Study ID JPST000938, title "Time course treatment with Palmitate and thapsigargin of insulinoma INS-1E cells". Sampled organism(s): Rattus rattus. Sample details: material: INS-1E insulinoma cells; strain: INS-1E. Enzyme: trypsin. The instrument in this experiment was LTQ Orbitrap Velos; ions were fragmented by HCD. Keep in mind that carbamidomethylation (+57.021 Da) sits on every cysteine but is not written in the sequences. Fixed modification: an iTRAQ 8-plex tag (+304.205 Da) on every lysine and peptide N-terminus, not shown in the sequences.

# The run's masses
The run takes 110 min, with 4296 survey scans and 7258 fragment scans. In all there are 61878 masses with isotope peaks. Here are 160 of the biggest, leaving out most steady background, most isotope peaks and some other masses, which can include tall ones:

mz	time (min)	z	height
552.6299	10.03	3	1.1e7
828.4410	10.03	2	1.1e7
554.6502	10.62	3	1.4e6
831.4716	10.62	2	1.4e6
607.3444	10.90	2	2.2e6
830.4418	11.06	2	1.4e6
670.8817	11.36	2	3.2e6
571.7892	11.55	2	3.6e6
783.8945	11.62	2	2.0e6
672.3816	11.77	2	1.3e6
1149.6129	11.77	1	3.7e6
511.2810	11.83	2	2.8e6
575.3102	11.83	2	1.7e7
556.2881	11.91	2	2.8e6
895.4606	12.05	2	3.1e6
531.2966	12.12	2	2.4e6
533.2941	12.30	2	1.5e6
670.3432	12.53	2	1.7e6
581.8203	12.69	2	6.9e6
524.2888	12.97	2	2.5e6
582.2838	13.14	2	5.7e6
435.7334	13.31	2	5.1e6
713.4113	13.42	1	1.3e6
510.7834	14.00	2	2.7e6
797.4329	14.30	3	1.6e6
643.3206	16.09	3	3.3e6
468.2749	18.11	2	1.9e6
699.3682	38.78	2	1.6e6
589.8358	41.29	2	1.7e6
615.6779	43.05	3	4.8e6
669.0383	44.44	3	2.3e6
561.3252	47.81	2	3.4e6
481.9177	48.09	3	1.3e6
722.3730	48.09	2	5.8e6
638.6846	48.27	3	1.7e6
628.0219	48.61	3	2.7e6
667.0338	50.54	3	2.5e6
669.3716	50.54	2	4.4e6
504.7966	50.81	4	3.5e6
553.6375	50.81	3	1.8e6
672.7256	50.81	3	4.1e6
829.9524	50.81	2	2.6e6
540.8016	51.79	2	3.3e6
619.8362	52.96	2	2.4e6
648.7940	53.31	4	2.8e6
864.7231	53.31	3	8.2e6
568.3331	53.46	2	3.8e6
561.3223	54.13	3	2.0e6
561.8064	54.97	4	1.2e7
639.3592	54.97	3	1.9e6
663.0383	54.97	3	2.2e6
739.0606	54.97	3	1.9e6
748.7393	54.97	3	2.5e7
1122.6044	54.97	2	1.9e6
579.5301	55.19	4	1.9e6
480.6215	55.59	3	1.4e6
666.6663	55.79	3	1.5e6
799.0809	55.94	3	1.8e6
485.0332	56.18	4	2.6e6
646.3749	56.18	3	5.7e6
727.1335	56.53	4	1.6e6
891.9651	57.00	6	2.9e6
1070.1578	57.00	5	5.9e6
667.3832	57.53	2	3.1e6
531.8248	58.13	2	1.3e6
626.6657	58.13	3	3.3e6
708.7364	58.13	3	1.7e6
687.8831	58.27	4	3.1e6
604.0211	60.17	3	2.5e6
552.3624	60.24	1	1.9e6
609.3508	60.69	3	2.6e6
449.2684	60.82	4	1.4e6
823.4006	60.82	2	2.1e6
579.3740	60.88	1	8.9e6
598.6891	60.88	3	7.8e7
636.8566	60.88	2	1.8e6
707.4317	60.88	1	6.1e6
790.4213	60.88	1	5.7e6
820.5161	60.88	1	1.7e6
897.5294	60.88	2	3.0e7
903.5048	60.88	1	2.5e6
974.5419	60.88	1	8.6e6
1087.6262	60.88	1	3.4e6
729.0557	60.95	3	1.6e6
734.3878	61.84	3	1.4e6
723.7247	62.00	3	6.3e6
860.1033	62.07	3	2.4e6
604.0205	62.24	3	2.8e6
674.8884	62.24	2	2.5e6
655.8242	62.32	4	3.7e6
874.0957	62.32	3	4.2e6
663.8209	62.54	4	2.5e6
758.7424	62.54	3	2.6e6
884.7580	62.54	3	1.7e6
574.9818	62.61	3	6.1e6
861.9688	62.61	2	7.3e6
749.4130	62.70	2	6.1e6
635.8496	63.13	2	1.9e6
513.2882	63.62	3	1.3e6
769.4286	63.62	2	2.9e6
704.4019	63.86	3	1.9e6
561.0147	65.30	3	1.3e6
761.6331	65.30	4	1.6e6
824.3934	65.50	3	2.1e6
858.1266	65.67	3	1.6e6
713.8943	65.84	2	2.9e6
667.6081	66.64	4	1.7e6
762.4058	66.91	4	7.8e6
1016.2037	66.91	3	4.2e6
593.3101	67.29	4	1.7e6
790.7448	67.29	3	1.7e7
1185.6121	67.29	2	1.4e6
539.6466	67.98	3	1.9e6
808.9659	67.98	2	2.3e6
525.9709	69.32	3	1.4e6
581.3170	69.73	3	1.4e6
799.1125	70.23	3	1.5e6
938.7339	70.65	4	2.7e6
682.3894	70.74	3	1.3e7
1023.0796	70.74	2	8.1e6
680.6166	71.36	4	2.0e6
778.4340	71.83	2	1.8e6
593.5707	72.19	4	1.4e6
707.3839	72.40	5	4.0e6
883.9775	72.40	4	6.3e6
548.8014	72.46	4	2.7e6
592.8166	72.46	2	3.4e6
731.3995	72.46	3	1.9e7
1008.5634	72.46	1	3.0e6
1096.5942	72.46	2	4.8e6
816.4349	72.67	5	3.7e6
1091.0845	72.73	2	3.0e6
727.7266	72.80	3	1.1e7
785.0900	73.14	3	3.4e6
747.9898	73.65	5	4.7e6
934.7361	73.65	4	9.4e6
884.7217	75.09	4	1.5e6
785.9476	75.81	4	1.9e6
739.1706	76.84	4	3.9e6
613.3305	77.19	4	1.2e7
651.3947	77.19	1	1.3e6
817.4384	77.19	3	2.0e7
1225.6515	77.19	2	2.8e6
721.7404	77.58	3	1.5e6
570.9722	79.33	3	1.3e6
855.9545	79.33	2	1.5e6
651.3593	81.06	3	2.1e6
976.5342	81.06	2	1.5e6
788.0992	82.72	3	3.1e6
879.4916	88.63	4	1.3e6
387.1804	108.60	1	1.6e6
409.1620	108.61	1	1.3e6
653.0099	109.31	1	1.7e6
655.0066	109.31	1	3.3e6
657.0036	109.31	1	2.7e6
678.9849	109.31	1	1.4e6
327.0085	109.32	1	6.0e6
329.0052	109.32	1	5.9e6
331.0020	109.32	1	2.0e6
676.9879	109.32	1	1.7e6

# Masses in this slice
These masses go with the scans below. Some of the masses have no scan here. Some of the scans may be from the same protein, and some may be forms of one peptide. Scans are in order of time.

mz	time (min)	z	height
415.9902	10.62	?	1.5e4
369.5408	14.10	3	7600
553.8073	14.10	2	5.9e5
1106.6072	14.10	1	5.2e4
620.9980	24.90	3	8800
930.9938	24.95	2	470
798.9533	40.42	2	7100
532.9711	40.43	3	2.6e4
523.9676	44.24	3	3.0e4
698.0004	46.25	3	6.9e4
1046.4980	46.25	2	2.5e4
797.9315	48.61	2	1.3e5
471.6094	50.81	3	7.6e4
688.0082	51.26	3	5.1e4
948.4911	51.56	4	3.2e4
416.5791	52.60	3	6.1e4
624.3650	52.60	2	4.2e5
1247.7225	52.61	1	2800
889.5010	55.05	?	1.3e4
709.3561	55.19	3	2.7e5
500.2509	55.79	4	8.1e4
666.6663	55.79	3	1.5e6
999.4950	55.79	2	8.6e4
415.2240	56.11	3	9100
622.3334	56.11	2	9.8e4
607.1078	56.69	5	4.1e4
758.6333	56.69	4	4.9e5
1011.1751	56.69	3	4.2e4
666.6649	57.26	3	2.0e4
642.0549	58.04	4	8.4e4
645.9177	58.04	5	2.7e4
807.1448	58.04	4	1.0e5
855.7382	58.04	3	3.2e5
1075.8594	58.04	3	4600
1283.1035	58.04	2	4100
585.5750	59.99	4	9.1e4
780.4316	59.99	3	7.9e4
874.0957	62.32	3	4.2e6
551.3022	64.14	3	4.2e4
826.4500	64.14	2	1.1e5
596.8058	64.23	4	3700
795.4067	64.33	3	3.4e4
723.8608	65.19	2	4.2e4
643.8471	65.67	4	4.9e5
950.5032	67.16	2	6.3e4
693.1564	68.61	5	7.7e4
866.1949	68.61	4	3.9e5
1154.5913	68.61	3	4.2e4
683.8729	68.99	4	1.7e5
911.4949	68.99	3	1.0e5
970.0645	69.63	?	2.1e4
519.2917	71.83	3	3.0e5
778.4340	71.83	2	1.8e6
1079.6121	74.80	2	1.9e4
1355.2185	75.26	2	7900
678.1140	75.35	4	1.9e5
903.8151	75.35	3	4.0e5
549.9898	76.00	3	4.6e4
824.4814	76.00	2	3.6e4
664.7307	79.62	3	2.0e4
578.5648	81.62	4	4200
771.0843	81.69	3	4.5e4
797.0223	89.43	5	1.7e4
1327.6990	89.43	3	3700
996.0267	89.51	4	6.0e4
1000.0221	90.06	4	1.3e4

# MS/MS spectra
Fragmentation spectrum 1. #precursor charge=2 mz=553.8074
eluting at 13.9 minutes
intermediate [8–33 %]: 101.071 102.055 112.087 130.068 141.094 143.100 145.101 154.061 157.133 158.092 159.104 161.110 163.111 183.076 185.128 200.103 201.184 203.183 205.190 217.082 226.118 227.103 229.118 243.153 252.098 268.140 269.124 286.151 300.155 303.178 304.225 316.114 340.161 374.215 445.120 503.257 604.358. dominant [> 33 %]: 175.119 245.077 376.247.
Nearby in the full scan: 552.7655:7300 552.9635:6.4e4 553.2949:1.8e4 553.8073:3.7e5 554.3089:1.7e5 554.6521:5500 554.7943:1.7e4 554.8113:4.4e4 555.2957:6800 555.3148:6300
Hits: {"ALDEAQR": "85%"}
Source protein: Large ribosomal subunit protein mL46 (Mrpl46, Q5RK00, Rattus norvegicus)
Annotated peaks: 101.07 -> immonium Q, 102.06 -> immonium E, 112.09 -> immonium R-17, 158.09 -> y1-17, 175.12 -> y1, 286.15 -> y2-17, 303.18 -> y2, 316.11 -> internal DEA, 374.22 -> y3, 376.25 -> b1, 503.26 -> y4, 604.36 -> b3

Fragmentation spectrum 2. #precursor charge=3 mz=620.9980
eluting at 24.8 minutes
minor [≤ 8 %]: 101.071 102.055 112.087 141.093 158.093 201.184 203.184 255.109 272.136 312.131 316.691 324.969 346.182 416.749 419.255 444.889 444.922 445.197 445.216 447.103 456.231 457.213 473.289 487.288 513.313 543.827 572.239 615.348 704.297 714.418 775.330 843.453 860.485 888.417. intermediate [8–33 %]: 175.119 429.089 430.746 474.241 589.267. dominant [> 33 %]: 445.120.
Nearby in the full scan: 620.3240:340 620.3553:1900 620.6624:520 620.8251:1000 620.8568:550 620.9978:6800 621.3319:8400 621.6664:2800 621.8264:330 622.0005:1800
Hits: {"NGRVEIIAN[Deamidated]DQGNR": "99%"}
Source protein: Endoplasmic reticulum chaperone BiP (Hspa5, P06761, Rattus norvegicus)
Annotated peaks: 101.07 -> immonium Q, 102.06 -> immonium E, 112.09 -> immonium R-17, 158.09 -> y1-17, 175.12 -> y1, 272.14 -> y2-17, 316.69 -> b3^2+, 346.18 -> y3, 419.26 -> b1, 430.75 -> b5^2+, 456.23 -> y4-18, 457.21 -> y4-17, 474.24 -> y4, 487.29 -> b6^2+, 543.83 -> b7^2+, 572.24 -> y5-17, 589.27 -> y5, 704.30 -> y6, 714.42 -> b4-17, 775.33 -> y7, 843.45 -> b5-17, 860.49 -> b5, 888.42 -> y8

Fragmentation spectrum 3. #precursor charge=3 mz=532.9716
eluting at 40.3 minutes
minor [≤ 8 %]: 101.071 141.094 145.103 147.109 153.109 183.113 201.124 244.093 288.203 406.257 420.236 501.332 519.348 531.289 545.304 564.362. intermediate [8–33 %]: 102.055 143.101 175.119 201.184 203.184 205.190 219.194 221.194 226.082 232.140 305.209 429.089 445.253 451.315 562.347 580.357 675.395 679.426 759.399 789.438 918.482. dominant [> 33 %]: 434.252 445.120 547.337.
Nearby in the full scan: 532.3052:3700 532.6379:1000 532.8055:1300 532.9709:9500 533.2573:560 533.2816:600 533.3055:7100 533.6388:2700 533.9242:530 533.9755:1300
Hits: {"ELQNEVEK": "99%"}
Source protein: Polyadenylate-binding protein 2 (Pabpn1, A0A8I6A5F1, Rattus norvegicus)
Annotated peaks: 101.07 -> immonium Q, 102.06 -> immonium E, 226.08 -> internal NE-18, 244.09 -> internal NE, 305.21 -> tag ion, 406.26 -> a1, 434.25 -> b1, 451.32 -> y1, 547.34 -> b2, 562.35 -> y2-18, 580.36 -> y2, 675.40 -> b3, 679.43 -> y3, 789.44 -> b4, 918.48 -> b5

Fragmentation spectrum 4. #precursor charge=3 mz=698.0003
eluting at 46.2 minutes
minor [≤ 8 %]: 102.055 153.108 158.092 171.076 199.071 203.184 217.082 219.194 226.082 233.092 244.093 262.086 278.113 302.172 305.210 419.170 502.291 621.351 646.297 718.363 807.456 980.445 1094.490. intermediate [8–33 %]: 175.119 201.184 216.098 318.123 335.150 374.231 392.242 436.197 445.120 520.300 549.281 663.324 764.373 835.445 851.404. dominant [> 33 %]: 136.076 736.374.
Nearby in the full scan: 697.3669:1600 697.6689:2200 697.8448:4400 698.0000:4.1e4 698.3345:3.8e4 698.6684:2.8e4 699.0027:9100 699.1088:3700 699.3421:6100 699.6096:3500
Hits: {"SQTDVYNESTNLTCR": "99%"}
Source protein: Spastin (Spast, A0A0G2K590, Rattus norvegicus)
Annotated peaks: 102.06 -> immonium E, 136.08 -> immonium Y, 158.09 -> y1-17, 175.12 -> y1, 199.07 -> internal TD-18, 216.10 -> internal TN, 217.08 -> internal TD, 226.08 -> internal NE-18, 244.09 -> internal NE, 262.09 -> internal TC, 278.11 -> internal YN, 305.21 -> tag ion, 318.12 -> y2-17, 335.15 -> y2, 392.24 -> b1, 419.17 -> y3-17, 436.20 -> y3, 502.29 -> b2-18, 520.30 -> b2, 549.28 -> y4, 621.35 -> b3, 646.30 -> y5-17, 663.32 -> y5, 718.36 -> b4-18, 736.37 -> b4, 764.37 -> y6, 807.46 -> a5, 835.45 -> b5, 851.40 -> y7, 980.45 -> y8, 1094.49 -> y9

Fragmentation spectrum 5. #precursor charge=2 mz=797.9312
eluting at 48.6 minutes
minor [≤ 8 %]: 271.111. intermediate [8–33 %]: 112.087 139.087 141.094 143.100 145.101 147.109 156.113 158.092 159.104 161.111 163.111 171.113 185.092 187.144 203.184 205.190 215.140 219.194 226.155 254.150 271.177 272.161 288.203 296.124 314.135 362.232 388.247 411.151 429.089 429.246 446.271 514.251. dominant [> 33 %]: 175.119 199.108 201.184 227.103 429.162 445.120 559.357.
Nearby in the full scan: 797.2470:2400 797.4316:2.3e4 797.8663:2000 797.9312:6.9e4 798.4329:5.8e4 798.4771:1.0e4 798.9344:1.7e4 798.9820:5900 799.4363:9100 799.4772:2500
Hits: {"TTTPESDLGTLR": "90%"}
Source protein: Teneurin transmembrane protein 3 (Tenm3, A0ABK0M886, Rattus norvegicus)
Annotated peaks: 112.09 -> immonium R-17, 158.09 -> y1-17, 175.12 -> y1, 254.15 -> internal LGT-18, 271.18 -> y2-17, 272.16 -> internal LGT, 288.20 -> y2, 296.12 -> internal PES-18, 314.14 -> internal PES, 429.16 -> internal PESD, 429.25 -> y4-17, 446.27 -> y4, 559.36 -> y5

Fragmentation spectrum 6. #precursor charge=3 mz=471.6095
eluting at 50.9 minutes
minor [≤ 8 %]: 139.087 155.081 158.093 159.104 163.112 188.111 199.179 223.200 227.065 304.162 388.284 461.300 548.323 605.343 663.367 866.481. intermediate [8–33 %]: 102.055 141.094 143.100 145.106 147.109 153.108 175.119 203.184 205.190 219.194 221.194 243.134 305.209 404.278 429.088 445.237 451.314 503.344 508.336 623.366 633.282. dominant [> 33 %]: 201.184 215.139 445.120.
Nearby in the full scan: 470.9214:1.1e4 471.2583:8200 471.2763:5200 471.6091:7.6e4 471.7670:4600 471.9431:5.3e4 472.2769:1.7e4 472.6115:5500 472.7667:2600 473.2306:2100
Hits: no reliable match

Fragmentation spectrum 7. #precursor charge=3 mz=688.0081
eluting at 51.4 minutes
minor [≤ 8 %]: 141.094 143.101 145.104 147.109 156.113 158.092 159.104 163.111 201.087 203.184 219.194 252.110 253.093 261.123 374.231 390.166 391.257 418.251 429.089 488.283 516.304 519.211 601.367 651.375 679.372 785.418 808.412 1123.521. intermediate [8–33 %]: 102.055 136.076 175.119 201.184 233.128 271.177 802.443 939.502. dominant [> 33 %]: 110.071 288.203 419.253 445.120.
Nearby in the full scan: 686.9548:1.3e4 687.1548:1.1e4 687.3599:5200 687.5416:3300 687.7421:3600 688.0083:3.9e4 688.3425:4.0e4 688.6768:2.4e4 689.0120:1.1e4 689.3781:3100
Hits: {"NPYEEADHNSLAEIR": "99%"}
Source protein: Alpha-1,6-mannosylglycoprotein 6-beta-N-acetylglucosaminyltransferase A (Mgat5, Q08834, Rattus norvegicus)
Annotated peaks: 102.06 -> immonium E, 110.07 -> immonium H, 136.08 -> immonium Y, 158.09 -> y1-17, 175.12 -> y1, 201.09 -> internal EA, 233.13 -> internal PY-28, 252.11 -> internal HN, 253.09 -> internal DH, 261.12 -> internal PY, 271.18 -> y2-17, 288.20 -> y2, 390.17 -> internal PYE, 391.26 -> a1, 419.25 -> b1, 488.28 -> y4, 516.30 -> b2, 519.21 -> internal PYEE, 601.37 -> y5, 651.38 -> a3, 679.37 -> b3, 785.42 -> y7-17, 802.44 -> y7, 808.41 -> b4, 939.50 -> y8, 1123.52 -> b7

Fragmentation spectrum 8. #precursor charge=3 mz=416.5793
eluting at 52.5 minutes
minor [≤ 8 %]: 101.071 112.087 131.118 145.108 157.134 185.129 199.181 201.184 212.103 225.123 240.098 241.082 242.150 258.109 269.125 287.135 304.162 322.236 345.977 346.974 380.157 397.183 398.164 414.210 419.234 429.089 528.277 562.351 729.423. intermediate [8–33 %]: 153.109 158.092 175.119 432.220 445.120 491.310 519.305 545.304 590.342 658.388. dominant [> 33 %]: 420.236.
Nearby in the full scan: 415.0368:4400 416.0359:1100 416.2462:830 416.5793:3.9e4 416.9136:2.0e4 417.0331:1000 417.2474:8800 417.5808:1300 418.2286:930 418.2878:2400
Hits: {"DVALLQER": "99%"}
Source protein: Melanoma-associated antigen D1 (Maged1, Q9ES73, Rattus norvegicus)
Annotated peaks: 101.07 -> immonium Q, 112.09 -> immonium R-17, 157.13 -> internal AL-28, 158.09 -> y1-17, 175.12 -> y1, 185.13 -> internal AL, 240.10 -> internal QE-18, 242.15 -> internal LQ, 258.11 -> internal QE, 287.14 -> y2-17, 304.16 -> y2, 414.21 -> y3-18, 420.24 -> b1, 432.22 -> y3, 491.31 -> a2, 519.31 -> b2, 528.28 -> y4-17, 545.30 -> y4, 562.35 -> a3, 590.34 -> b3, 658.39 -> y5, 729.42 -> y6

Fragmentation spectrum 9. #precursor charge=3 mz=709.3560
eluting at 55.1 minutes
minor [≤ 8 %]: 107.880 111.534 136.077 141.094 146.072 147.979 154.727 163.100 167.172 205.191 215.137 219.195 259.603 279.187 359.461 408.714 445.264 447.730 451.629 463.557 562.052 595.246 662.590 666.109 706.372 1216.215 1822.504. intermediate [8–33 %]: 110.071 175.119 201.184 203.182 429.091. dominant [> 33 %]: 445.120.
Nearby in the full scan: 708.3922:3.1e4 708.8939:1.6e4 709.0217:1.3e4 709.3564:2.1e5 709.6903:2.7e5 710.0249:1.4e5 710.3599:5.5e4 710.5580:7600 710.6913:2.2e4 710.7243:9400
Hits: no reliable match

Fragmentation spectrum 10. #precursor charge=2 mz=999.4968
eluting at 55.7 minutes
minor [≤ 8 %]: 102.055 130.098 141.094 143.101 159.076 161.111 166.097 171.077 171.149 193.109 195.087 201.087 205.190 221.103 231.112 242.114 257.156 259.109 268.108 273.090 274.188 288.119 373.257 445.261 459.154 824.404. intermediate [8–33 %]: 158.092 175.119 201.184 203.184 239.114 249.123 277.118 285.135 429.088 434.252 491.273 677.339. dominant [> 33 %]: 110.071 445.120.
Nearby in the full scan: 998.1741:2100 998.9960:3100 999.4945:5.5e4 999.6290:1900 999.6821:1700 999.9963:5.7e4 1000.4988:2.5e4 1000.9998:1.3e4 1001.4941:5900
Hits: {"EGADFHTSAEFEVVR": "99%"}
Source protein: Beta-centractin (Actr1b, B2RYJ7, Rattus norvegicus)
Annotated peaks: 102.06 -> immonium E, 110.07 -> immonium H, 158.09 -> y1-17, 175.12 -> y1, 257.16 -> y2-17, 274.19 -> y2, 288.12 -> internal SAE, 373.26 -> y3, 434.25 -> b1, 491.27 -> b2, 677.34 -> b4, 824.40 -> b5

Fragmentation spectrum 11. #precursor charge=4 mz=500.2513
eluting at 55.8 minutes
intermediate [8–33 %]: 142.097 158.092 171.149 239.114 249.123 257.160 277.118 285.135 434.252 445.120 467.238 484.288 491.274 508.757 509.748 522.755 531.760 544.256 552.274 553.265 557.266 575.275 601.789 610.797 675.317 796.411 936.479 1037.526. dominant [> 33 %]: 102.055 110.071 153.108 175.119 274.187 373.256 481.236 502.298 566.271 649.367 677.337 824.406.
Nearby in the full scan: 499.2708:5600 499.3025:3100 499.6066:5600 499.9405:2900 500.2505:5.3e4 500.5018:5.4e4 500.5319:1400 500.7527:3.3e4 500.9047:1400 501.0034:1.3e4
The same neutral mass as scan 10, in a different charge state and at about the same time. The peaks in common include scan 10's b1, b2, b4, b5, y1, y2 and y3.
Hits: {"EGADFHTSAEFEVVR": "99%"}
Source protein: Beta-centractin (Actr1b, B2RYJ7, Rattus norvegicus)
Annotated peaks: 102.06 -> immonium E, 110.07 -> immonium H, 158.09 -> y1-17, 175.12 -> y1, 239.11 -> internal HT, 249.12 -> internal EF-28, 257.16 -> y2-17, 274.19 -> y2, 277.12 -> internal EF, 285.14 -> internal FH, 373.26 -> y3, 434.25 -> b1, 481.24 -> b6^2+, 484.29 -> y4-18, 491.27 -> b2, 502.30 -> y4, 522.76 -> b7-18^2+, 531.76 -> b7^2+, 566.27 -> b8-18^2+, 575.28 -> b8^2+, 601.79 -> b9-18^2+, 610.80 -> b9^2+, 649.37 -> y5, 675.32 -> b10^2+, 677.34 -> b4, 796.41 -> a5, 824.41 -> b5, 936.48 -> y8, 1037.53 -> y9

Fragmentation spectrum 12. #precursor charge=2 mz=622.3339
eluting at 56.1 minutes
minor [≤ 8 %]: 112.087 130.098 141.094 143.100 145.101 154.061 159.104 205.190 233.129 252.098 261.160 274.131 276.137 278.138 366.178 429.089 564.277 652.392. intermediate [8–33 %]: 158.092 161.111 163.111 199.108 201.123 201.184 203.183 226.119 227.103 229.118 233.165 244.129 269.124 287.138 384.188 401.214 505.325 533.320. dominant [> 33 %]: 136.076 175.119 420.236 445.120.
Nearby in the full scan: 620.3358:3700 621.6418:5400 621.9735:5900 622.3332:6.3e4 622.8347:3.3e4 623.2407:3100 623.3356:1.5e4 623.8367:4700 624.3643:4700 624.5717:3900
Hits: {"DLFYPER": "99%"}
Source protein: U3 small nucleolar RNA-associated protein 25 homolog (Utp25, Q5M9G7, Rattus norvegicus)
Annotated peaks: 112.09 -> immonium R-17, 136.08 -> immonium Y, 158.09 -> y1-17, 175.12 -> y1, 199.11 -> internal PE-28, 227.10 -> internal PE, 233.17 -> internal LF-28, 261.16 -> internal LF, 274.13 -> y4-17^2+, 287.14 -> y2-17, 384.19 -> y3-17, 401.21 -> y3, 420.24 -> b1, 505.33 -> a2, 533.32 -> b2, 564.28 -> y4, 652.39 -> a3

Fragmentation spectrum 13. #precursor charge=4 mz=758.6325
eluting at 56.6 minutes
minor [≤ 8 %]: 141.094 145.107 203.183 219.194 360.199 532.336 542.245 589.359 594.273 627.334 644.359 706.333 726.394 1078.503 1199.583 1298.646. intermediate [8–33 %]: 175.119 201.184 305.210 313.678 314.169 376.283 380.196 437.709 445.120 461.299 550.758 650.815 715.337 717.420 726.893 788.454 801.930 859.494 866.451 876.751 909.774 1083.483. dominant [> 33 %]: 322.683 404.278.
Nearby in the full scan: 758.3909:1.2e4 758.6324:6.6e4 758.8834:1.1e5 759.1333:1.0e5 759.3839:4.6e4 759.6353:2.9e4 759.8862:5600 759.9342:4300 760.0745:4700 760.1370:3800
Hits: {"VGAGAGAAPFREVDEISPEDDQRANR": "99%"}
Source protein: RNA-binding protein 15 (Rbm15, M0R3Z8, Rattus norvegicus)
Annotated peaks: 175.12 -> y1, 305.21 -> tag ion, 314.17 -> y5-17^2+, 322.68 -> y5^2+, 360.20 -> y3, 376.28 -> a1, 380.20 -> y6^2+, 404.28 -> b1, 437.71 -> y7^2+, 461.30 -> b2, 532.34 -> b3, 542.25 -> y9-17^2+, 550.76 -> y9^2+, 589.36 -> b4, 594.27 -> y10^2+, 627.33 -> y5-17, 644.36 -> y5, 650.82 -> y11^2+, 706.33 -> y12-18^2+, 715.34 -> y12^2+, 717.42 -> b6, 788.45 -> b7, 801.93 -> b14^2+, 859.49 -> b8, 866.45 -> b15^2+, 876.75 -> y25^3+, 1078.50 -> y18-17^2+, 1083.48 -> y9-17

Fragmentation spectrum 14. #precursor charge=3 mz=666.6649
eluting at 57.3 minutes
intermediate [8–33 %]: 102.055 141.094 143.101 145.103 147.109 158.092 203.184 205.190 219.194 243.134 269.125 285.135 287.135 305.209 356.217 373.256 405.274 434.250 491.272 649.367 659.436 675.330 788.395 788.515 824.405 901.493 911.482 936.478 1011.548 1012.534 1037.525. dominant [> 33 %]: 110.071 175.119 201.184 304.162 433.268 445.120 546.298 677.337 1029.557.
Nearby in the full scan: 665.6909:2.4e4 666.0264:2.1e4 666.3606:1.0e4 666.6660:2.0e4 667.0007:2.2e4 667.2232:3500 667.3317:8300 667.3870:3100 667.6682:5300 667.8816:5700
Same neutral mass as scan 11, at another charge, but 2 min later. The peaks in common include that scan's b4, b5, b10^2+, y1, y3, y5, y8 and y9.
Hits: {"EGADFHTSAEFEVVR": "99%"}
Source protein: Beta-centractin (Actr1b, B2RYJ7, Rattus norvegicus)
Annotated peaks: 102.06 -> immonium E, 110.07 -> immonium H, 158.09 -> y1-17, 175.12 -> y1, 243.13 -> y4-17^2+, 285.14 -> internal FH, 305.21 -> tag ion, 373.26 -> y3, 434.25 -> b1, 491.27 -> b2, 649.37 -> y5, 675.33 -> b10^2+, 677.34 -> b4, 824.41 -> b5, 936.48 -> y8, 1037.53 -> y9

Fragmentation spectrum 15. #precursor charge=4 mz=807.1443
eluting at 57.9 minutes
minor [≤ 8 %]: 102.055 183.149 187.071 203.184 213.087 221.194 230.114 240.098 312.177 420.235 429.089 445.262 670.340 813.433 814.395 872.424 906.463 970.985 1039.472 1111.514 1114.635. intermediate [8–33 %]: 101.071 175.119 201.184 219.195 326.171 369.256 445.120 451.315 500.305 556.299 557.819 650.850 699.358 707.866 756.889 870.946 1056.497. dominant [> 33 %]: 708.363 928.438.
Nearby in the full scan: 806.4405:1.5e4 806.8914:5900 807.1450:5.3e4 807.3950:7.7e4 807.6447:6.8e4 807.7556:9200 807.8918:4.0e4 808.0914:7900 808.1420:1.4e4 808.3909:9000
Hits: {"KFDDGEDPLDAETQQGGGSNPFHR": "99%"}
Source protein: DnaJ homolog subfamily C member 3 (Dnajc3, Q9R0T3, Rattus norvegicus)
Annotated peaks: 101.07 -> immonium Q, 102.06 -> immonium E, 175.12 -> y1, 187.07 -> internal GE, 213.09 -> internal DP, 230.11 -> internal TQ, 312.18 -> y2, 326.17 -> internal DPL, 369.26 -> b1^2+, 500.31 -> b3^2+, 556.30 -> y4, 557.82 -> b4^2+, 650.85 -> b6^2+, 670.34 -> y5, 699.36 -> b7-18^2+, 708.36 -> b7^2+, 756.89 -> b8^2+, 813.43 -> b9^2+, 814.40 -> y7, 870.95 -> b10^2+, 906.46 -> b11^2+, 928.44 -> y9, 970.99 -> b12^2+, 1039.47 -> y10-17, 1056.50 -> y10, 1114.64 -> b4

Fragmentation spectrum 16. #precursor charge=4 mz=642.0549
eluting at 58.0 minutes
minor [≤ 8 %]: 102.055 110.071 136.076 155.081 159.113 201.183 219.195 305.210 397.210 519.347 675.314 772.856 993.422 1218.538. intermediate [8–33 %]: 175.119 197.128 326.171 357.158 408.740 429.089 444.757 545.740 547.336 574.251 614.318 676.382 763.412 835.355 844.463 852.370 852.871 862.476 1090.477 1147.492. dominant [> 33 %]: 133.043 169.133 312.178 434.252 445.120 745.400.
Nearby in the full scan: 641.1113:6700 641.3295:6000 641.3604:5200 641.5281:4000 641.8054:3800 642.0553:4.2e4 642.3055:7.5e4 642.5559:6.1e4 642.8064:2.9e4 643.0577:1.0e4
Hits: {"ELESVCPVEAGPGTCTFDHR": "99%"}
Source protein: 2',5'-phosphodiesterase 12 (Pde12, Q6AXQ5, Rattus norvegicus)
Annotated peaks: 102.06 -> immonium E, 110.07 -> immonium H, 133.04 -> immonium C(cam), 155.08 -> internal GP, 169.13 -> internal PV-28, 175.12 -> y1, 197.13 -> internal PV, 305.21 -> tag ion, 312.18 -> y2, 326.17 -> internal PVE, 357.16 -> internal VCP, 397.21 -> internal PVEA, 434.25 -> b1, 519.35 -> a2, 545.74 -> y9^2+, 547.34 -> b2, 675.31 -> y5, 676.38 -> b3, 745.40 -> b4-18, 763.41 -> b4, 835.36 -> y6, 844.46 -> b5-18, 852.37 -> y15^2+, 852.87 -> y15^2+ iso1, 862.48 -> b5, 993.42 -> y8, 1090.48 -> y9, 1147.49 -> y10, 1218.54 -> y11

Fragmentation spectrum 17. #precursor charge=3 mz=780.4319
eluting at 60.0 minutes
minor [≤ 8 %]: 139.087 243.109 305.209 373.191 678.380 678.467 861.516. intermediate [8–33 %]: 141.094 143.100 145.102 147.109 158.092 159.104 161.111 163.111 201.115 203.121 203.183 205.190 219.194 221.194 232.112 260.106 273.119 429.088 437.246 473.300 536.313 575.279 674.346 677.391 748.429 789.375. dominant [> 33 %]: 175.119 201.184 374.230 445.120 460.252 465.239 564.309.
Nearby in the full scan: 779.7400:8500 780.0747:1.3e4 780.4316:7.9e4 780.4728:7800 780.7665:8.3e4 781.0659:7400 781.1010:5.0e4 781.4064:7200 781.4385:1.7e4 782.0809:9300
Hits: {"CVIALQEKDVDGLDR": "99%"}
Source protein: Catenin alpha-1 (Ctnna1, Q5U302, Rattus norvegicus)
Annotated peaks: 158.09 -> y1-17, 175.12 -> y1, 273.12 -> y2-17, 305.21 -> tag ion, 437.25 -> a1, 460.25 -> y4, 465.24 -> b1, 536.31 -> a2, 564.31 -> b2, 575.28 -> y5, 674.35 -> y6, 677.39 -> b3, 748.43 -> b4, 789.38 -> y7, 861.52 -> b5

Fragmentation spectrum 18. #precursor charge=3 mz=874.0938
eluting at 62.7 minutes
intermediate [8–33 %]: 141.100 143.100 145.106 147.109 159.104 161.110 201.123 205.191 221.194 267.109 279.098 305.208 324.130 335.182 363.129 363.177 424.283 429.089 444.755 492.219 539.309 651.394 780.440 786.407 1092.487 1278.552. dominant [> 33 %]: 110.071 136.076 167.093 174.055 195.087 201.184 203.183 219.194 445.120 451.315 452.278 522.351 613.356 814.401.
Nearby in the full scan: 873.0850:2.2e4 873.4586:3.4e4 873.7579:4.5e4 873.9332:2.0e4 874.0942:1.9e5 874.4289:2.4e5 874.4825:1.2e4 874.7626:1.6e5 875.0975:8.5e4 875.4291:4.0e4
Hits: none found

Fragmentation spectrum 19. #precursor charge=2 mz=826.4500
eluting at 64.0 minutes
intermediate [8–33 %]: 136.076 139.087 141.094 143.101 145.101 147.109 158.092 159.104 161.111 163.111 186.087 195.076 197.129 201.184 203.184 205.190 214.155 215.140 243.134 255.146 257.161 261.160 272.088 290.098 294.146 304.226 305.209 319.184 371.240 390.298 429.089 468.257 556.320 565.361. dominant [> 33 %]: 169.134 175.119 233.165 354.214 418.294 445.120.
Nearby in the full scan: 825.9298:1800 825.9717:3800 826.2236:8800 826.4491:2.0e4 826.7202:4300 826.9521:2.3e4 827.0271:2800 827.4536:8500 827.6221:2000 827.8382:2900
Hits: {"LFLESSDANPVR": "90%"}
Source protein: Midasin (Mdn1, A0A0G2K9L9, Rattus norvegicus)
Annotated peaks: 158.09 -> y1-17, 175.12 -> y1, 257.16 -> y2-17, 272.09 -> internal SSD-18, 290.10 -> internal SSD, 305.21 -> tag ion, 354.21 -> y3-17, 371.24 -> y3, 390.30 -> a1, 418.29 -> b1, 468.26 -> y4-17, 556.32 -> y5, 565.36 -> b2

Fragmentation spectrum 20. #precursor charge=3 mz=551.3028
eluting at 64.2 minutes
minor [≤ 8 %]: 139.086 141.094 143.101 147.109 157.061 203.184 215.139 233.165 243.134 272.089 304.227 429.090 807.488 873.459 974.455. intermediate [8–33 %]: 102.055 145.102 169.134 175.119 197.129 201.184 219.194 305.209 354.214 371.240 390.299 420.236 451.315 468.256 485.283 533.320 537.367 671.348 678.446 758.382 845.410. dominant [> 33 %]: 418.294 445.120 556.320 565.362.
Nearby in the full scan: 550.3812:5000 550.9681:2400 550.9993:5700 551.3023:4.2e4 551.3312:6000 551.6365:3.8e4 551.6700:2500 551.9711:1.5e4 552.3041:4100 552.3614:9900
Same neutral mass as scan 19, at another charge and at about the same time. The peaks in common include that scan's b1, b2, y1, y3 and y5.
Hits: {"LFLESSDANPVR": "99%"}
Source protein: Midasin (Mdn1, A0A0G2K9L9, Rattus norvegicus)
Annotated peaks: 102.06 -> immonium E, 169.13 -> internal PV-28, 175.12 -> y1, 197.13 -> internal PV, 215.14 -> internal LE-28, 243.13 -> internal LE, 305.21 -> tag ion, 354.21 -> y3-17, 371.24 -> y3, 390.30 -> a1, 418.29 -> b1, 468.26 -> y4-17, 485.28 -> y4, 537.37 -> a2, 556.32 -> y5, 565.36 -> b2, 671.35 -> y6, 678.45 -> b3, 758.38 -> y7, 807.49 -> b4, 845.41 -> y8, 974.46 -> y9

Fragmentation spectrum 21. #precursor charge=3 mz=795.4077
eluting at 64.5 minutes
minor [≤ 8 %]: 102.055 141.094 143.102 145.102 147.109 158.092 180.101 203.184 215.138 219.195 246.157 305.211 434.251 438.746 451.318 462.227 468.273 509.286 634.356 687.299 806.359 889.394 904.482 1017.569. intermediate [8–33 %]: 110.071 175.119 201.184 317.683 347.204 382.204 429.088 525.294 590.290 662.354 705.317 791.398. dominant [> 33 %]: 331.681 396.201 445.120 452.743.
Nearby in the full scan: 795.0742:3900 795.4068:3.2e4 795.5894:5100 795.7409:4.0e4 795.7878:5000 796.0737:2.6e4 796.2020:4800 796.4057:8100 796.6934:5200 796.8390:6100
Hits: {"YGHELLISTLM[Oxidation]TN[Deamidated]GADTAR": "90%"}
Source protein: Ankyrin repeat domain 52 (Ankrd52, D4ACT4, Rattus norvegicus)
Annotated peaks: 102.06 -> immonium E, 110.07 -> immonium H, 158.09 -> y1-17, 175.12 -> y1, 215.14 -> internal TL, 246.16 -> y2, 305.21 -> tag ion, 331.68 -> b3^2+, 347.20 -> y3, 396.20 -> b4^2+, 452.74 -> b5^2+, 462.23 -> y4, 468.27 -> b1, 509.29 -> b6^2+, 525.29 -> b2, 590.29 -> y6, 634.36 -> a3, 662.35 -> b3, 687.30 -> y7-18, 705.32 -> y7, 791.40 -> b4, 806.36 -> y8, 889.39 -> y9-64, 904.48 -> b5, 1017.57 -> b6

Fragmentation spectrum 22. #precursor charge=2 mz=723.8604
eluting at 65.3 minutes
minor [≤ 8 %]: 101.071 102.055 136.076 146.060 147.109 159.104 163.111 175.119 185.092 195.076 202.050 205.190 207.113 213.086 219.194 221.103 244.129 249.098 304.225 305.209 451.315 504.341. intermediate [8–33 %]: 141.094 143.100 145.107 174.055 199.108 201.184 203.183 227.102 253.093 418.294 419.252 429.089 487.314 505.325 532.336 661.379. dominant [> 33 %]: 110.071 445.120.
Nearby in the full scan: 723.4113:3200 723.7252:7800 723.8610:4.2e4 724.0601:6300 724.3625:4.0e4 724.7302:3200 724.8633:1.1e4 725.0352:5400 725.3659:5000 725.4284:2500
Hits: none found

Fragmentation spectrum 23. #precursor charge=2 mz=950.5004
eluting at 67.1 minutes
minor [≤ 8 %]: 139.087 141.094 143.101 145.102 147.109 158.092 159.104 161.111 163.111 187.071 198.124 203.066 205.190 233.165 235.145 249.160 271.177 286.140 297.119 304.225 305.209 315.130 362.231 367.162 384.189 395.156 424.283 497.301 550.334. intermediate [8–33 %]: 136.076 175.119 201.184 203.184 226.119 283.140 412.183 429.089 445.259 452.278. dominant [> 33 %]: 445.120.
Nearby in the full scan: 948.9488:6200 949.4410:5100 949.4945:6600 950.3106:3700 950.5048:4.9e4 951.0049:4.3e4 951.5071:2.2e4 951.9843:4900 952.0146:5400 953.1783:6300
Hits: {"FISDATPQGEVYLR": "60%", "GYAGTPGFM[Oxidation]APELLR": "5%"}
Source protein: TBC1 domain family member 7 (Tbc1d7, A0ABK0M1L8, Rattus norvegicus), if the peptide is right
Annotated peaks under the best match: 136.08 -> immonium Y, 158.09 -> y1-17, 175.12 -> y1, 271.18 -> y2-17, 305.21 -> tag ion, 424.28 -> a1, 452.28 -> b1, 550.33 -> y4

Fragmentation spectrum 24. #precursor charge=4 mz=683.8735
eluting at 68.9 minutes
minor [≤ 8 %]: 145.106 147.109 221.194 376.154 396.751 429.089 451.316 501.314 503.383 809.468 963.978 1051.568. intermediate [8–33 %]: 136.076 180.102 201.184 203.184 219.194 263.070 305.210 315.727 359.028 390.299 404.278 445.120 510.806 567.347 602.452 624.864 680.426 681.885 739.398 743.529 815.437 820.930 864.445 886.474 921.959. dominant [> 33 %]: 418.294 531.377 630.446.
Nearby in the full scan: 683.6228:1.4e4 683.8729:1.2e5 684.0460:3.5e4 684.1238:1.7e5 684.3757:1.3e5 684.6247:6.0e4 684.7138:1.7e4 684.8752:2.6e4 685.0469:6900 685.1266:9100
Hits: {"IIVIM[Oxidation]DSYDNDLVERGQK": "99%"}
Source protein: Long-chain-fatty-acid--CoA ligase 1 (Acsl1, P18163, Rattus norvegicus)
Annotated peaks: 136.08 -> immonium Y, 263.07 -> internal M[Oxidation]D, 305.21 -> tag ion, 376.15 -> internal IM[Oxidation]D, 390.30 -> a1, 396.75 -> y4^2+, 418.29 -> b1, 451.32 -> y1, 503.38 -> a2, 510.81 -> y6^2+, 531.38 -> b2, 567.35 -> y7^2+, 602.45 -> a3, 624.86 -> y8^2+, 630.45 -> b3, 681.89 -> y9^2+, 739.40 -> y10^2+, 743.53 -> b4, 820.93 -> y11^2+, 864.45 -> y12^2+, 921.96 -> y13^2+

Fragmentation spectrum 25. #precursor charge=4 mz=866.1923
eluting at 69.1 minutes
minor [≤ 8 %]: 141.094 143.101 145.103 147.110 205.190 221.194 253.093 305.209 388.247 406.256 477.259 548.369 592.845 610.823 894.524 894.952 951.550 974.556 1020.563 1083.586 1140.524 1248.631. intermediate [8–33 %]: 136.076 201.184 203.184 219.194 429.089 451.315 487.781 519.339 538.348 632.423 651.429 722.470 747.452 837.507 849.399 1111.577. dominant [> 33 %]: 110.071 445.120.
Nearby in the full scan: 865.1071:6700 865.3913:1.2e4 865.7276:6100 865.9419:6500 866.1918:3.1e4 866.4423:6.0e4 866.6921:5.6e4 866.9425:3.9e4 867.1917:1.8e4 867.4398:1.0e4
Hits: {"TLLDFGCHPSLQDSEGDTPLHDAISK": "99%"}
Source protein: E3 ubiquitin-protein ligase MIB1 (Mib1, D3ZUV2, Rattus norvegicus)
Annotated peaks: 110.07 -> immonium H, 253.09 -> internal HD, 305.21 -> tag ion, 406.26 -> b1, 451.32 -> y1, 487.78 -> y6^2+, 519.34 -> b2, 538.35 -> y2, 592.85 -> y8^2+, 632.42 -> b3, 651.43 -> y3, 722.47 -> y4, 747.45 -> b4, 837.51 -> y5, 894.52 -> b5, 894.95 -> b13^2+, 951.55 -> b6, 974.56 -> y6, 1083.59 -> a7, 1111.58 -> b7, 1248.63 -> b8

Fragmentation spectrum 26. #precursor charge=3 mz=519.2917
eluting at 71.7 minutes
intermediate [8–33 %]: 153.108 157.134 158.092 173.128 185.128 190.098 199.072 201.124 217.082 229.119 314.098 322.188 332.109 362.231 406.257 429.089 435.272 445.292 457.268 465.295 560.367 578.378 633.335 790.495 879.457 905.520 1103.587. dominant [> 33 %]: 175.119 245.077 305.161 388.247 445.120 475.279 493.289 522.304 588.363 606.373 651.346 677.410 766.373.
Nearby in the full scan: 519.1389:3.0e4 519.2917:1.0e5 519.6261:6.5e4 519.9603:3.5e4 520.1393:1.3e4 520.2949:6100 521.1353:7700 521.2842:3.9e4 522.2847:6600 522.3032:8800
Hits: {"TSLALDESLFR": "99%"}
Source protein: Polyadenylate-binding protein 2 (Pabpn1, A0A8I6A5F1, Rattus norvegicus)
Annotated peaks: 157.13 -> internal LA-28, 158.09 -> y1-17, 173.13 -> internal SL-28, 175.12 -> y1, 185.13 -> internal LA, 199.07 -> internal ES-18, 201.12 -> internal SL, 217.08 -> internal ES, 229.12 -> internal LD, 245.08 -> internal DE, 305.16 -> y2-17, 314.10 -> internal DES-18, 322.19 -> y2, 332.11 -> internal DES, 406.26 -> b1, 435.27 -> y3, 465.30 -> a2, 475.28 -> b2-18, 493.29 -> b2, 522.30 -> y4, 578.38 -> a3, 588.36 -> b3-18, 606.37 -> b3, 633.34 -> y5-18, 651.35 -> y5, 677.41 -> b4, 766.37 -> y6, 790.50 -> b5, 879.46 -> y7, 905.52 -> b6, 1103.59 -> b8-18

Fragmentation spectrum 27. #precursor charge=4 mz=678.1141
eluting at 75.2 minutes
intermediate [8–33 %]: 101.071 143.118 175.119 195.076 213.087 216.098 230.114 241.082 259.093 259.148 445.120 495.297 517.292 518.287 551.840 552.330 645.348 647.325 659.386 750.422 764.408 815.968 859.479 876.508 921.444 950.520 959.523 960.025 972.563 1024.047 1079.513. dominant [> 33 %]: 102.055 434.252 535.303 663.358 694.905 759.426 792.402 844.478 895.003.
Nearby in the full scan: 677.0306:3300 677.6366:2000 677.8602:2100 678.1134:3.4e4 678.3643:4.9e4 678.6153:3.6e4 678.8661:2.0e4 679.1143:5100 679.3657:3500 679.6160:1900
Hits: {"ETQEETGIEASQLIVLEGFRR": "99%"}
Source protein: Bis(5'-nucleosyl)-tetraphosphatase [asymmetrical] (Nudt2, Q6PEC0, Rattus norvegicus)
Annotated peaks: 101.07 -> immonium Q, 102.06 -> immonium E, 175.12 -> y1, 216.10 -> internal SQ, 230.11 -> internal TQ, 241.08 -> internal EE-18, 259.09 -> internal EE, 434.25 -> b1, 495.30 -> y8^2+, 517.29 -> b2-18, 518.29 -> y4-17, 535.30 -> b2, 551.84 -> y9^2+, 645.35 -> b3-18, 647.33 -> y5-17, 659.39 -> y11^2+, 663.36 -> b3, 694.91 -> y12^2+, 750.42 -> y13-18^2+, 759.43 -> y13^2+, 764.41 -> a4, 792.40 -> b4, 815.97 -> y14^2+, 844.48 -> y15^2+, 859.48 -> y7-17, 876.51 -> y7, 895.00 -> y16^2+, 921.44 -> b5, 950.52 -> y17-18^2+, 959.52 -> y17^2+, 960.03 -> y17^2+ iso1, 972.56 -> y8-17, 1024.05 -> y18^2+, 1079.51 -> b7

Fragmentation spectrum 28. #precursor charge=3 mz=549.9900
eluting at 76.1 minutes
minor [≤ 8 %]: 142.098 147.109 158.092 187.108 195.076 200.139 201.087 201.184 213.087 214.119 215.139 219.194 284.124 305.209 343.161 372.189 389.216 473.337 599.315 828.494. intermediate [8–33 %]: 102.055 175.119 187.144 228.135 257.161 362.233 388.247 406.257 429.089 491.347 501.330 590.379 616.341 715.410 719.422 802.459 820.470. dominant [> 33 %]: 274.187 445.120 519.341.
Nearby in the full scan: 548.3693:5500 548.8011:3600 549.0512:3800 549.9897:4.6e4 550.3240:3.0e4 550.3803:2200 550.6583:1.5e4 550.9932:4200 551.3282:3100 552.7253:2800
Hits: {"TLAETLVNLDVR": "99%"}
Source protein: Ankyrin repeat domain 52 (Ankrd52, D4ACT4, Rattus norvegicus)
Annotated peaks: 102.06 -> immonium E, 158.09 -> y1-17, 175.12 -> y1, 187.14 -> internal TL-28, 200.14 -> internal NL-28, 201.09 -> internal AE, 214.12 -> internal VN, 215.14 -> internal TL, 228.14 -> internal NL, 257.16 -> y2-17, 274.19 -> y2, 305.21 -> tag ion, 343.16 -> internal NLD, 372.19 -> y3-17, 389.22 -> y3, 406.26 -> b1, 491.35 -> a2, 501.33 -> b2-18, 519.34 -> b2, 590.38 -> b3, 599.32 -> y5-17, 616.34 -> y5, 715.41 -> y6, 719.42 -> b4, 802.46 -> b5-18, 820.47 -> b5, 828.49 -> y7

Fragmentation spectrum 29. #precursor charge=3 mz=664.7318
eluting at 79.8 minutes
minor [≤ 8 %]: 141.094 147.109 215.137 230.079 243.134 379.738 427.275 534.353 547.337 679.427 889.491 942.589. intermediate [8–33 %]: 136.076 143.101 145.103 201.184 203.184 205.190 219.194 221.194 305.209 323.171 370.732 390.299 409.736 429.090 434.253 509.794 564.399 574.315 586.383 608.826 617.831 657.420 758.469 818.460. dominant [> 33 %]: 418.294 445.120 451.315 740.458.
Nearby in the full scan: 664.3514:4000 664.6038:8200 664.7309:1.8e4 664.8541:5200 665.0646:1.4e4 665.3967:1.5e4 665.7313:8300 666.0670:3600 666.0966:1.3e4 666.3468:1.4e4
Hits: {"LPAATLALEEDLK": "99%"}
Source protein: Neurofibromin (Nf1, P97526, Rattus norvegicus)
Annotated peaks: 305.21 -> tag ion, 390.30 -> a1, 418.29 -> b1, 451.32 -> y1, 564.40 -> y2, 586.38 -> b3, 657.42 -> b4, 679.43 -> y3, 740.46 -> b5-18, 758.47 -> b5, 942.59 -> b7

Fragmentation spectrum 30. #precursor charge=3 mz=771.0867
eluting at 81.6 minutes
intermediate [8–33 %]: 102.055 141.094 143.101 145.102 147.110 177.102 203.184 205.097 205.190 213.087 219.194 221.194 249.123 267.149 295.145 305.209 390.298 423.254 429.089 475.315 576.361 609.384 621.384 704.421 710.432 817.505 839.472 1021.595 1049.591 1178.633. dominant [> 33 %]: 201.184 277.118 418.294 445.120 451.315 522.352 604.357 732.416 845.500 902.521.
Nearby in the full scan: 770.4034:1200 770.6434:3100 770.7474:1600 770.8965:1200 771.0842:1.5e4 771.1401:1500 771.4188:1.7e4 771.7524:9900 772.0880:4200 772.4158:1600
Hits: {"LGEQLGFEFFETSAK": "99%"}
Source protein: Ras-related protein Rab-3C (Rab3c, P62824, Rattus norvegicus)
Annotated peaks: 102.06 -> immonium E, 177.10 -> internal GF-28, 205.10 -> internal GF, 249.12 -> internal FE-28, 267.15 -> internal FF-28, 277.12 -> internal FE, 295.15 -> internal FF, 305.21 -> tag ion, 390.30 -> a1, 418.29 -> b1, 451.32 -> y1, 475.32 -> b2, 522.35 -> y2, 576.36 -> a3, 604.36 -> b3, 609.38 -> y3, 704.42 -> a4, 710.43 -> y4, 732.42 -> b4, 817.51 -> a5, 839.47 -> y5, 845.50 -> b5, 902.52 -> b6, 1021.60 -> a7, 1049.59 -> b7, 1178.63 -> b8

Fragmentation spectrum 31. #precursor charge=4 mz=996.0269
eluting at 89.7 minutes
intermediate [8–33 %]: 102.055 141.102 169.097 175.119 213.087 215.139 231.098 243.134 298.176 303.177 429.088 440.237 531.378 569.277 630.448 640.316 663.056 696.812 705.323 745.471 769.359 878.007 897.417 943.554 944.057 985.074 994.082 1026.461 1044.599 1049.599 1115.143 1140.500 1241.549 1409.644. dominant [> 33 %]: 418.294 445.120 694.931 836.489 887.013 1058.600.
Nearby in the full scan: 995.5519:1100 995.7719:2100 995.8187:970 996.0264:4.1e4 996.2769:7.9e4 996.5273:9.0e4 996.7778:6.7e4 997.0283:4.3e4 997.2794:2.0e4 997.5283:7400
Hits: {"LIVDVIRFQPGETLTEILETPATNEQEAEHQR": "99%"}
Source protein: IQ motif containing GTPase activating protein 1 (Iqgap1, A0A8I6AJK7, Rattus norvegicus)
Annotated peaks: 102.06 -> immonium E, 141.10 -> internal PA-28, 169.10 -> internal PA, 175.12 -> y1, 213.09 -> internal ET-18, 215.14 -> internal TL, 231.10 -> internal ET, 243.13 -> internal EI, 303.18 -> y2, 418.29 -> b1, 440.24 -> y3, 531.38 -> b2, 569.28 -> y4, 630.45 -> b3, 640.32 -> y5, 694.93 -> b9^2+, 696.81 -> y12-17^2+, 705.32 -> y12^2+, 745.47 -> b4, 769.36 -> y6, 836.49 -> b12^2+, 878.01 -> b13-18^2+, 887.01 -> b13^2+, 897.42 -> y7, 943.55 -> b14^2+, 944.06 -> b14^2+ iso1, 985.07 -> b15-18^2+, 994.08 -> b15^2+, 1026.46 -> y8, 1049.60 -> b16-18^2+, 1058.60 -> b16^2+, 1115.14 -> b17^2+, 1140.50 -> y9, 1241.55 -> y10, 1409.64 -> y12

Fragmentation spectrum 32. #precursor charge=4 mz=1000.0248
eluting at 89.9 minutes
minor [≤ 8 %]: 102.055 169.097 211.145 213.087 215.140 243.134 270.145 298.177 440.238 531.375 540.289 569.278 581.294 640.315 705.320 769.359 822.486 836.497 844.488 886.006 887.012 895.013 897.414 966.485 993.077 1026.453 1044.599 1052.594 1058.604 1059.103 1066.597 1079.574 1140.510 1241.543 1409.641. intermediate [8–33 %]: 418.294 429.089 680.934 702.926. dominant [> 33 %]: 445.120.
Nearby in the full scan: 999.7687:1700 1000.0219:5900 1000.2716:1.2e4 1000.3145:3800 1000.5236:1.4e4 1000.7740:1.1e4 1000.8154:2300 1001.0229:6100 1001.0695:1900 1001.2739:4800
Hits: not identified

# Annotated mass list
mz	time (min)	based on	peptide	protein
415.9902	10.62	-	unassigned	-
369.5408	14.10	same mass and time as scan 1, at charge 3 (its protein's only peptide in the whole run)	ALDEAQR	Mrpl46 (rests on one peptide)
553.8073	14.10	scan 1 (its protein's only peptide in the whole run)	ALDEAQR	Mrpl46 (rests on one peptide)
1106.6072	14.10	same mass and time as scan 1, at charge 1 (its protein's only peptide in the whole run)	ALDEAQR	Mrpl46 (rests on one peptide)
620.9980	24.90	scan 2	NGRVEIIAN[Deamidated]DQGNR	Hspa5
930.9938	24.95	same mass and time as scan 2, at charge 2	NGRVEIIAN[Deamidated]DQGNR	Hspa5
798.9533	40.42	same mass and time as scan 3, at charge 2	ELQNEVEK	Pabpn1
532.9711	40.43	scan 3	ELQNEVEK	Pabpn1
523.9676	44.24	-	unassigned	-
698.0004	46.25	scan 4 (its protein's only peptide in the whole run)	SQTDVYNESTNLTCR	Spast (rests on one peptide)
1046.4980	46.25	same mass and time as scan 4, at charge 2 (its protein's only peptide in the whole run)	SQTDVYNESTNLTCR	Spast (rests on one peptide)
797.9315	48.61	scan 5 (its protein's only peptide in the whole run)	TTTPESDLGTLR	Tenm3 (rests on one peptide)
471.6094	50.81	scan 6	unassigned	-
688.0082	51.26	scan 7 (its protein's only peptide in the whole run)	NPYEEADHNSLAEIR	Mgat5 (rests on one peptide)
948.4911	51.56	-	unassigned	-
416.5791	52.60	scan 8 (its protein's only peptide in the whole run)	DVALLQER	Maged1 (rests on one peptide)
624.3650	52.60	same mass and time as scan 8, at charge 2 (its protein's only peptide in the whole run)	DVALLQER	Maged1 (rests on one peptide)
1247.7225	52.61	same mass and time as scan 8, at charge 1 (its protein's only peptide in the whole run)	DVALLQER	Maged1 (rests on one peptide)
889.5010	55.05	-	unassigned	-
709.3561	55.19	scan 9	unassigned	-
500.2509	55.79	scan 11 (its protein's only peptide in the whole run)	EGADFHTSAEFEVVR	Actr1b (rests on one peptide)
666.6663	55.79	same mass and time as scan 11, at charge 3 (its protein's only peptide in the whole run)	EGADFHTSAEFEVVR	Actr1b (rests on one peptide)
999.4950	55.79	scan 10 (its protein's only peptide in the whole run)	EGADFHTSAEFEVVR	Actr1b (rests on one peptide)
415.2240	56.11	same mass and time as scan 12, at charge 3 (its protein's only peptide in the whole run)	DLFYPER	Utp25 (rests on one peptide)
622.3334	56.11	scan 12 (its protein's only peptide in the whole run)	DLFYPER	Utp25 (rests on one peptide)
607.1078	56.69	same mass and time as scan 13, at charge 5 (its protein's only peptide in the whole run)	VGAGAGAAPFREVDEISPEDDQRANR	Rbm15 (rests on one peptide)
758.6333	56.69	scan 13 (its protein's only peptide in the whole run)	VGAGAGAAPFREVDEISPEDDQRANR	Rbm15 (rests on one peptide)
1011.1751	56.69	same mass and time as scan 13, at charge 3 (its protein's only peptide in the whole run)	VGAGAGAAPFREVDEISPEDDQRANR	Rbm15 (rests on one peptide)
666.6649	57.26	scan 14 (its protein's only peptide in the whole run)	EGADFHTSAEFEVVR	Actr1b (rests on one peptide)
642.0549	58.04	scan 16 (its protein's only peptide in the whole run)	ELESVCPVEAGPGTCTFDHR	Pde12 (rests on one peptide)
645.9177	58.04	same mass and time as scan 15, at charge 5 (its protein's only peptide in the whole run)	KFDDGEDPLDAETQQGGGSNPFHR	Dnajc3 (rests on one peptide)
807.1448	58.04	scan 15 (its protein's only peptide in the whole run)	KFDDGEDPLDAETQQGGGSNPFHR	Dnajc3 (rests on one peptide)
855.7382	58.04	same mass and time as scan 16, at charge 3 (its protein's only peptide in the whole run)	ELESVCPVEAGPGTCTFDHR	Pde12 (rests on one peptide)
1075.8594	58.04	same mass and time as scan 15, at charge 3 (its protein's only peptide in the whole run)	KFDDGEDPLDAETQQGGGSNPFHR	Dnajc3 (rests on one peptide)
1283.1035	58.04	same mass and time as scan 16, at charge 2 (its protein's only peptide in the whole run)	ELESVCPVEAGPGTCTFDHR	Pde12 (rests on one peptide)
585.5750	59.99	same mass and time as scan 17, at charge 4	CVIALQEKDVDGLDR	Ctnna1
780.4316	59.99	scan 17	CVIALQEKDVDGLDR	Ctnna1
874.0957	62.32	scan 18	unassigned	-
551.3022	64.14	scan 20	LFLESSDANPVR	Mdn1
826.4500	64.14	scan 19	LFLESSDANPVR	Mdn1
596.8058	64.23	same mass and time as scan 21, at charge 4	YGHELLISTLM[Oxidation]TN[Deamidated]GADTAR	Ankrd52
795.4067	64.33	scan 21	YGHELLISTLM[Oxidation]TN[Deamidated]GADTAR	Ankrd52
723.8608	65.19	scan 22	unassigned	-
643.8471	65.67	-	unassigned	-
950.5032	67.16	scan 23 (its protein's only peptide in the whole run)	FISDATPQGEVYLR (uncertain)	Tbc1d7, if the peptide is right (rests on one peptide)
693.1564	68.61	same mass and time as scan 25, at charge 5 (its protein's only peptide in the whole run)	TLLDFGCHPSLQDSEGDTPLHDAISK	Mib1 (rests on one peptide)
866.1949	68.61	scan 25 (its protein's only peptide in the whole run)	TLLDFGCHPSLQDSEGDTPLHDAISK	Mib1 (rests on one peptide)
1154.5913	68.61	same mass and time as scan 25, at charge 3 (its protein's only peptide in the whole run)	TLLDFGCHPSLQDSEGDTPLHDAISK	Mib1 (rests on one peptide)
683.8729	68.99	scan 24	IIVIM[Oxidation]DSYDNDLVERGQK	Acsl1
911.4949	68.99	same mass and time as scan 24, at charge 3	IIVIM[Oxidation]DSYDNDLVERGQK	Acsl1
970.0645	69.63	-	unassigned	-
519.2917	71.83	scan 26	TSLALDESLFR	Pabpn1
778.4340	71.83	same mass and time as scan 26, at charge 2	TSLALDESLFR	Pabpn1
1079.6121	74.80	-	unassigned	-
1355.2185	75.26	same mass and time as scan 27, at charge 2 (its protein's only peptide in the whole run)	ETQEETGIEASQLIVLEGFRR	Nudt2 (rests on one peptide)
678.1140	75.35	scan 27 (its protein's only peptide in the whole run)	ETQEETGIEASQLIVLEGFRR	Nudt2 (rests on one peptide)
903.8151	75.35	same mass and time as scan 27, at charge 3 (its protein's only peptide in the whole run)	ETQEETGIEASQLIVLEGFRR	Nudt2 (rests on one peptide)
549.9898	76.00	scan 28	TLAETLVNLDVR	Ankrd52
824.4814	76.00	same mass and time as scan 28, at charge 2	TLAETLVNLDVR	Ankrd52
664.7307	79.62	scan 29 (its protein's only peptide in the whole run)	LPAATLALEEDLK	Nf1 (rests on one peptide)
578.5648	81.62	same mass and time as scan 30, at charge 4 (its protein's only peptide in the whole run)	LGEQLGFEFFETSAK	Rab3c (rests on one peptide)
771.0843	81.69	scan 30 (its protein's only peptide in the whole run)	LGEQLGFEFFETSAK	Rab3c (rests on one peptide)
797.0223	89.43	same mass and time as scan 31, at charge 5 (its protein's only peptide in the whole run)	LIVDVIRFQPGETLTEILETPATNEQEAEHQR	Iqgap1 (rests on one peptide)
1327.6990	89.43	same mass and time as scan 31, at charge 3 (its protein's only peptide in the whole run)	LIVDVIRFQPGETLTEILETPATNEQEAEHQR	Iqgap1 (rests on one peptide)
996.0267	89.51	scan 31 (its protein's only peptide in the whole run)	LIVDVIRFQPGETLTEILETPATNEQEAEHQR	Iqgap1 (rests on one peptide)
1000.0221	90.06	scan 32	unassigned	-

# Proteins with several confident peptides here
- Scans 3 and 26: 2 peptides of Polyadenylate-binding protein 2 (Pabpn1, A0A8I6A5F1, Rattus norvegicus). These scans cover residues 134-141 and 224-234 of its 320 residues.
- Scans 21 and 28: 2 peptides of Ankyrin repeat domain 52 (Ankrd52, D4ACT4, Rattus norvegicus). These scans cover residues 355-373 and 609-620 of its 1082 residues.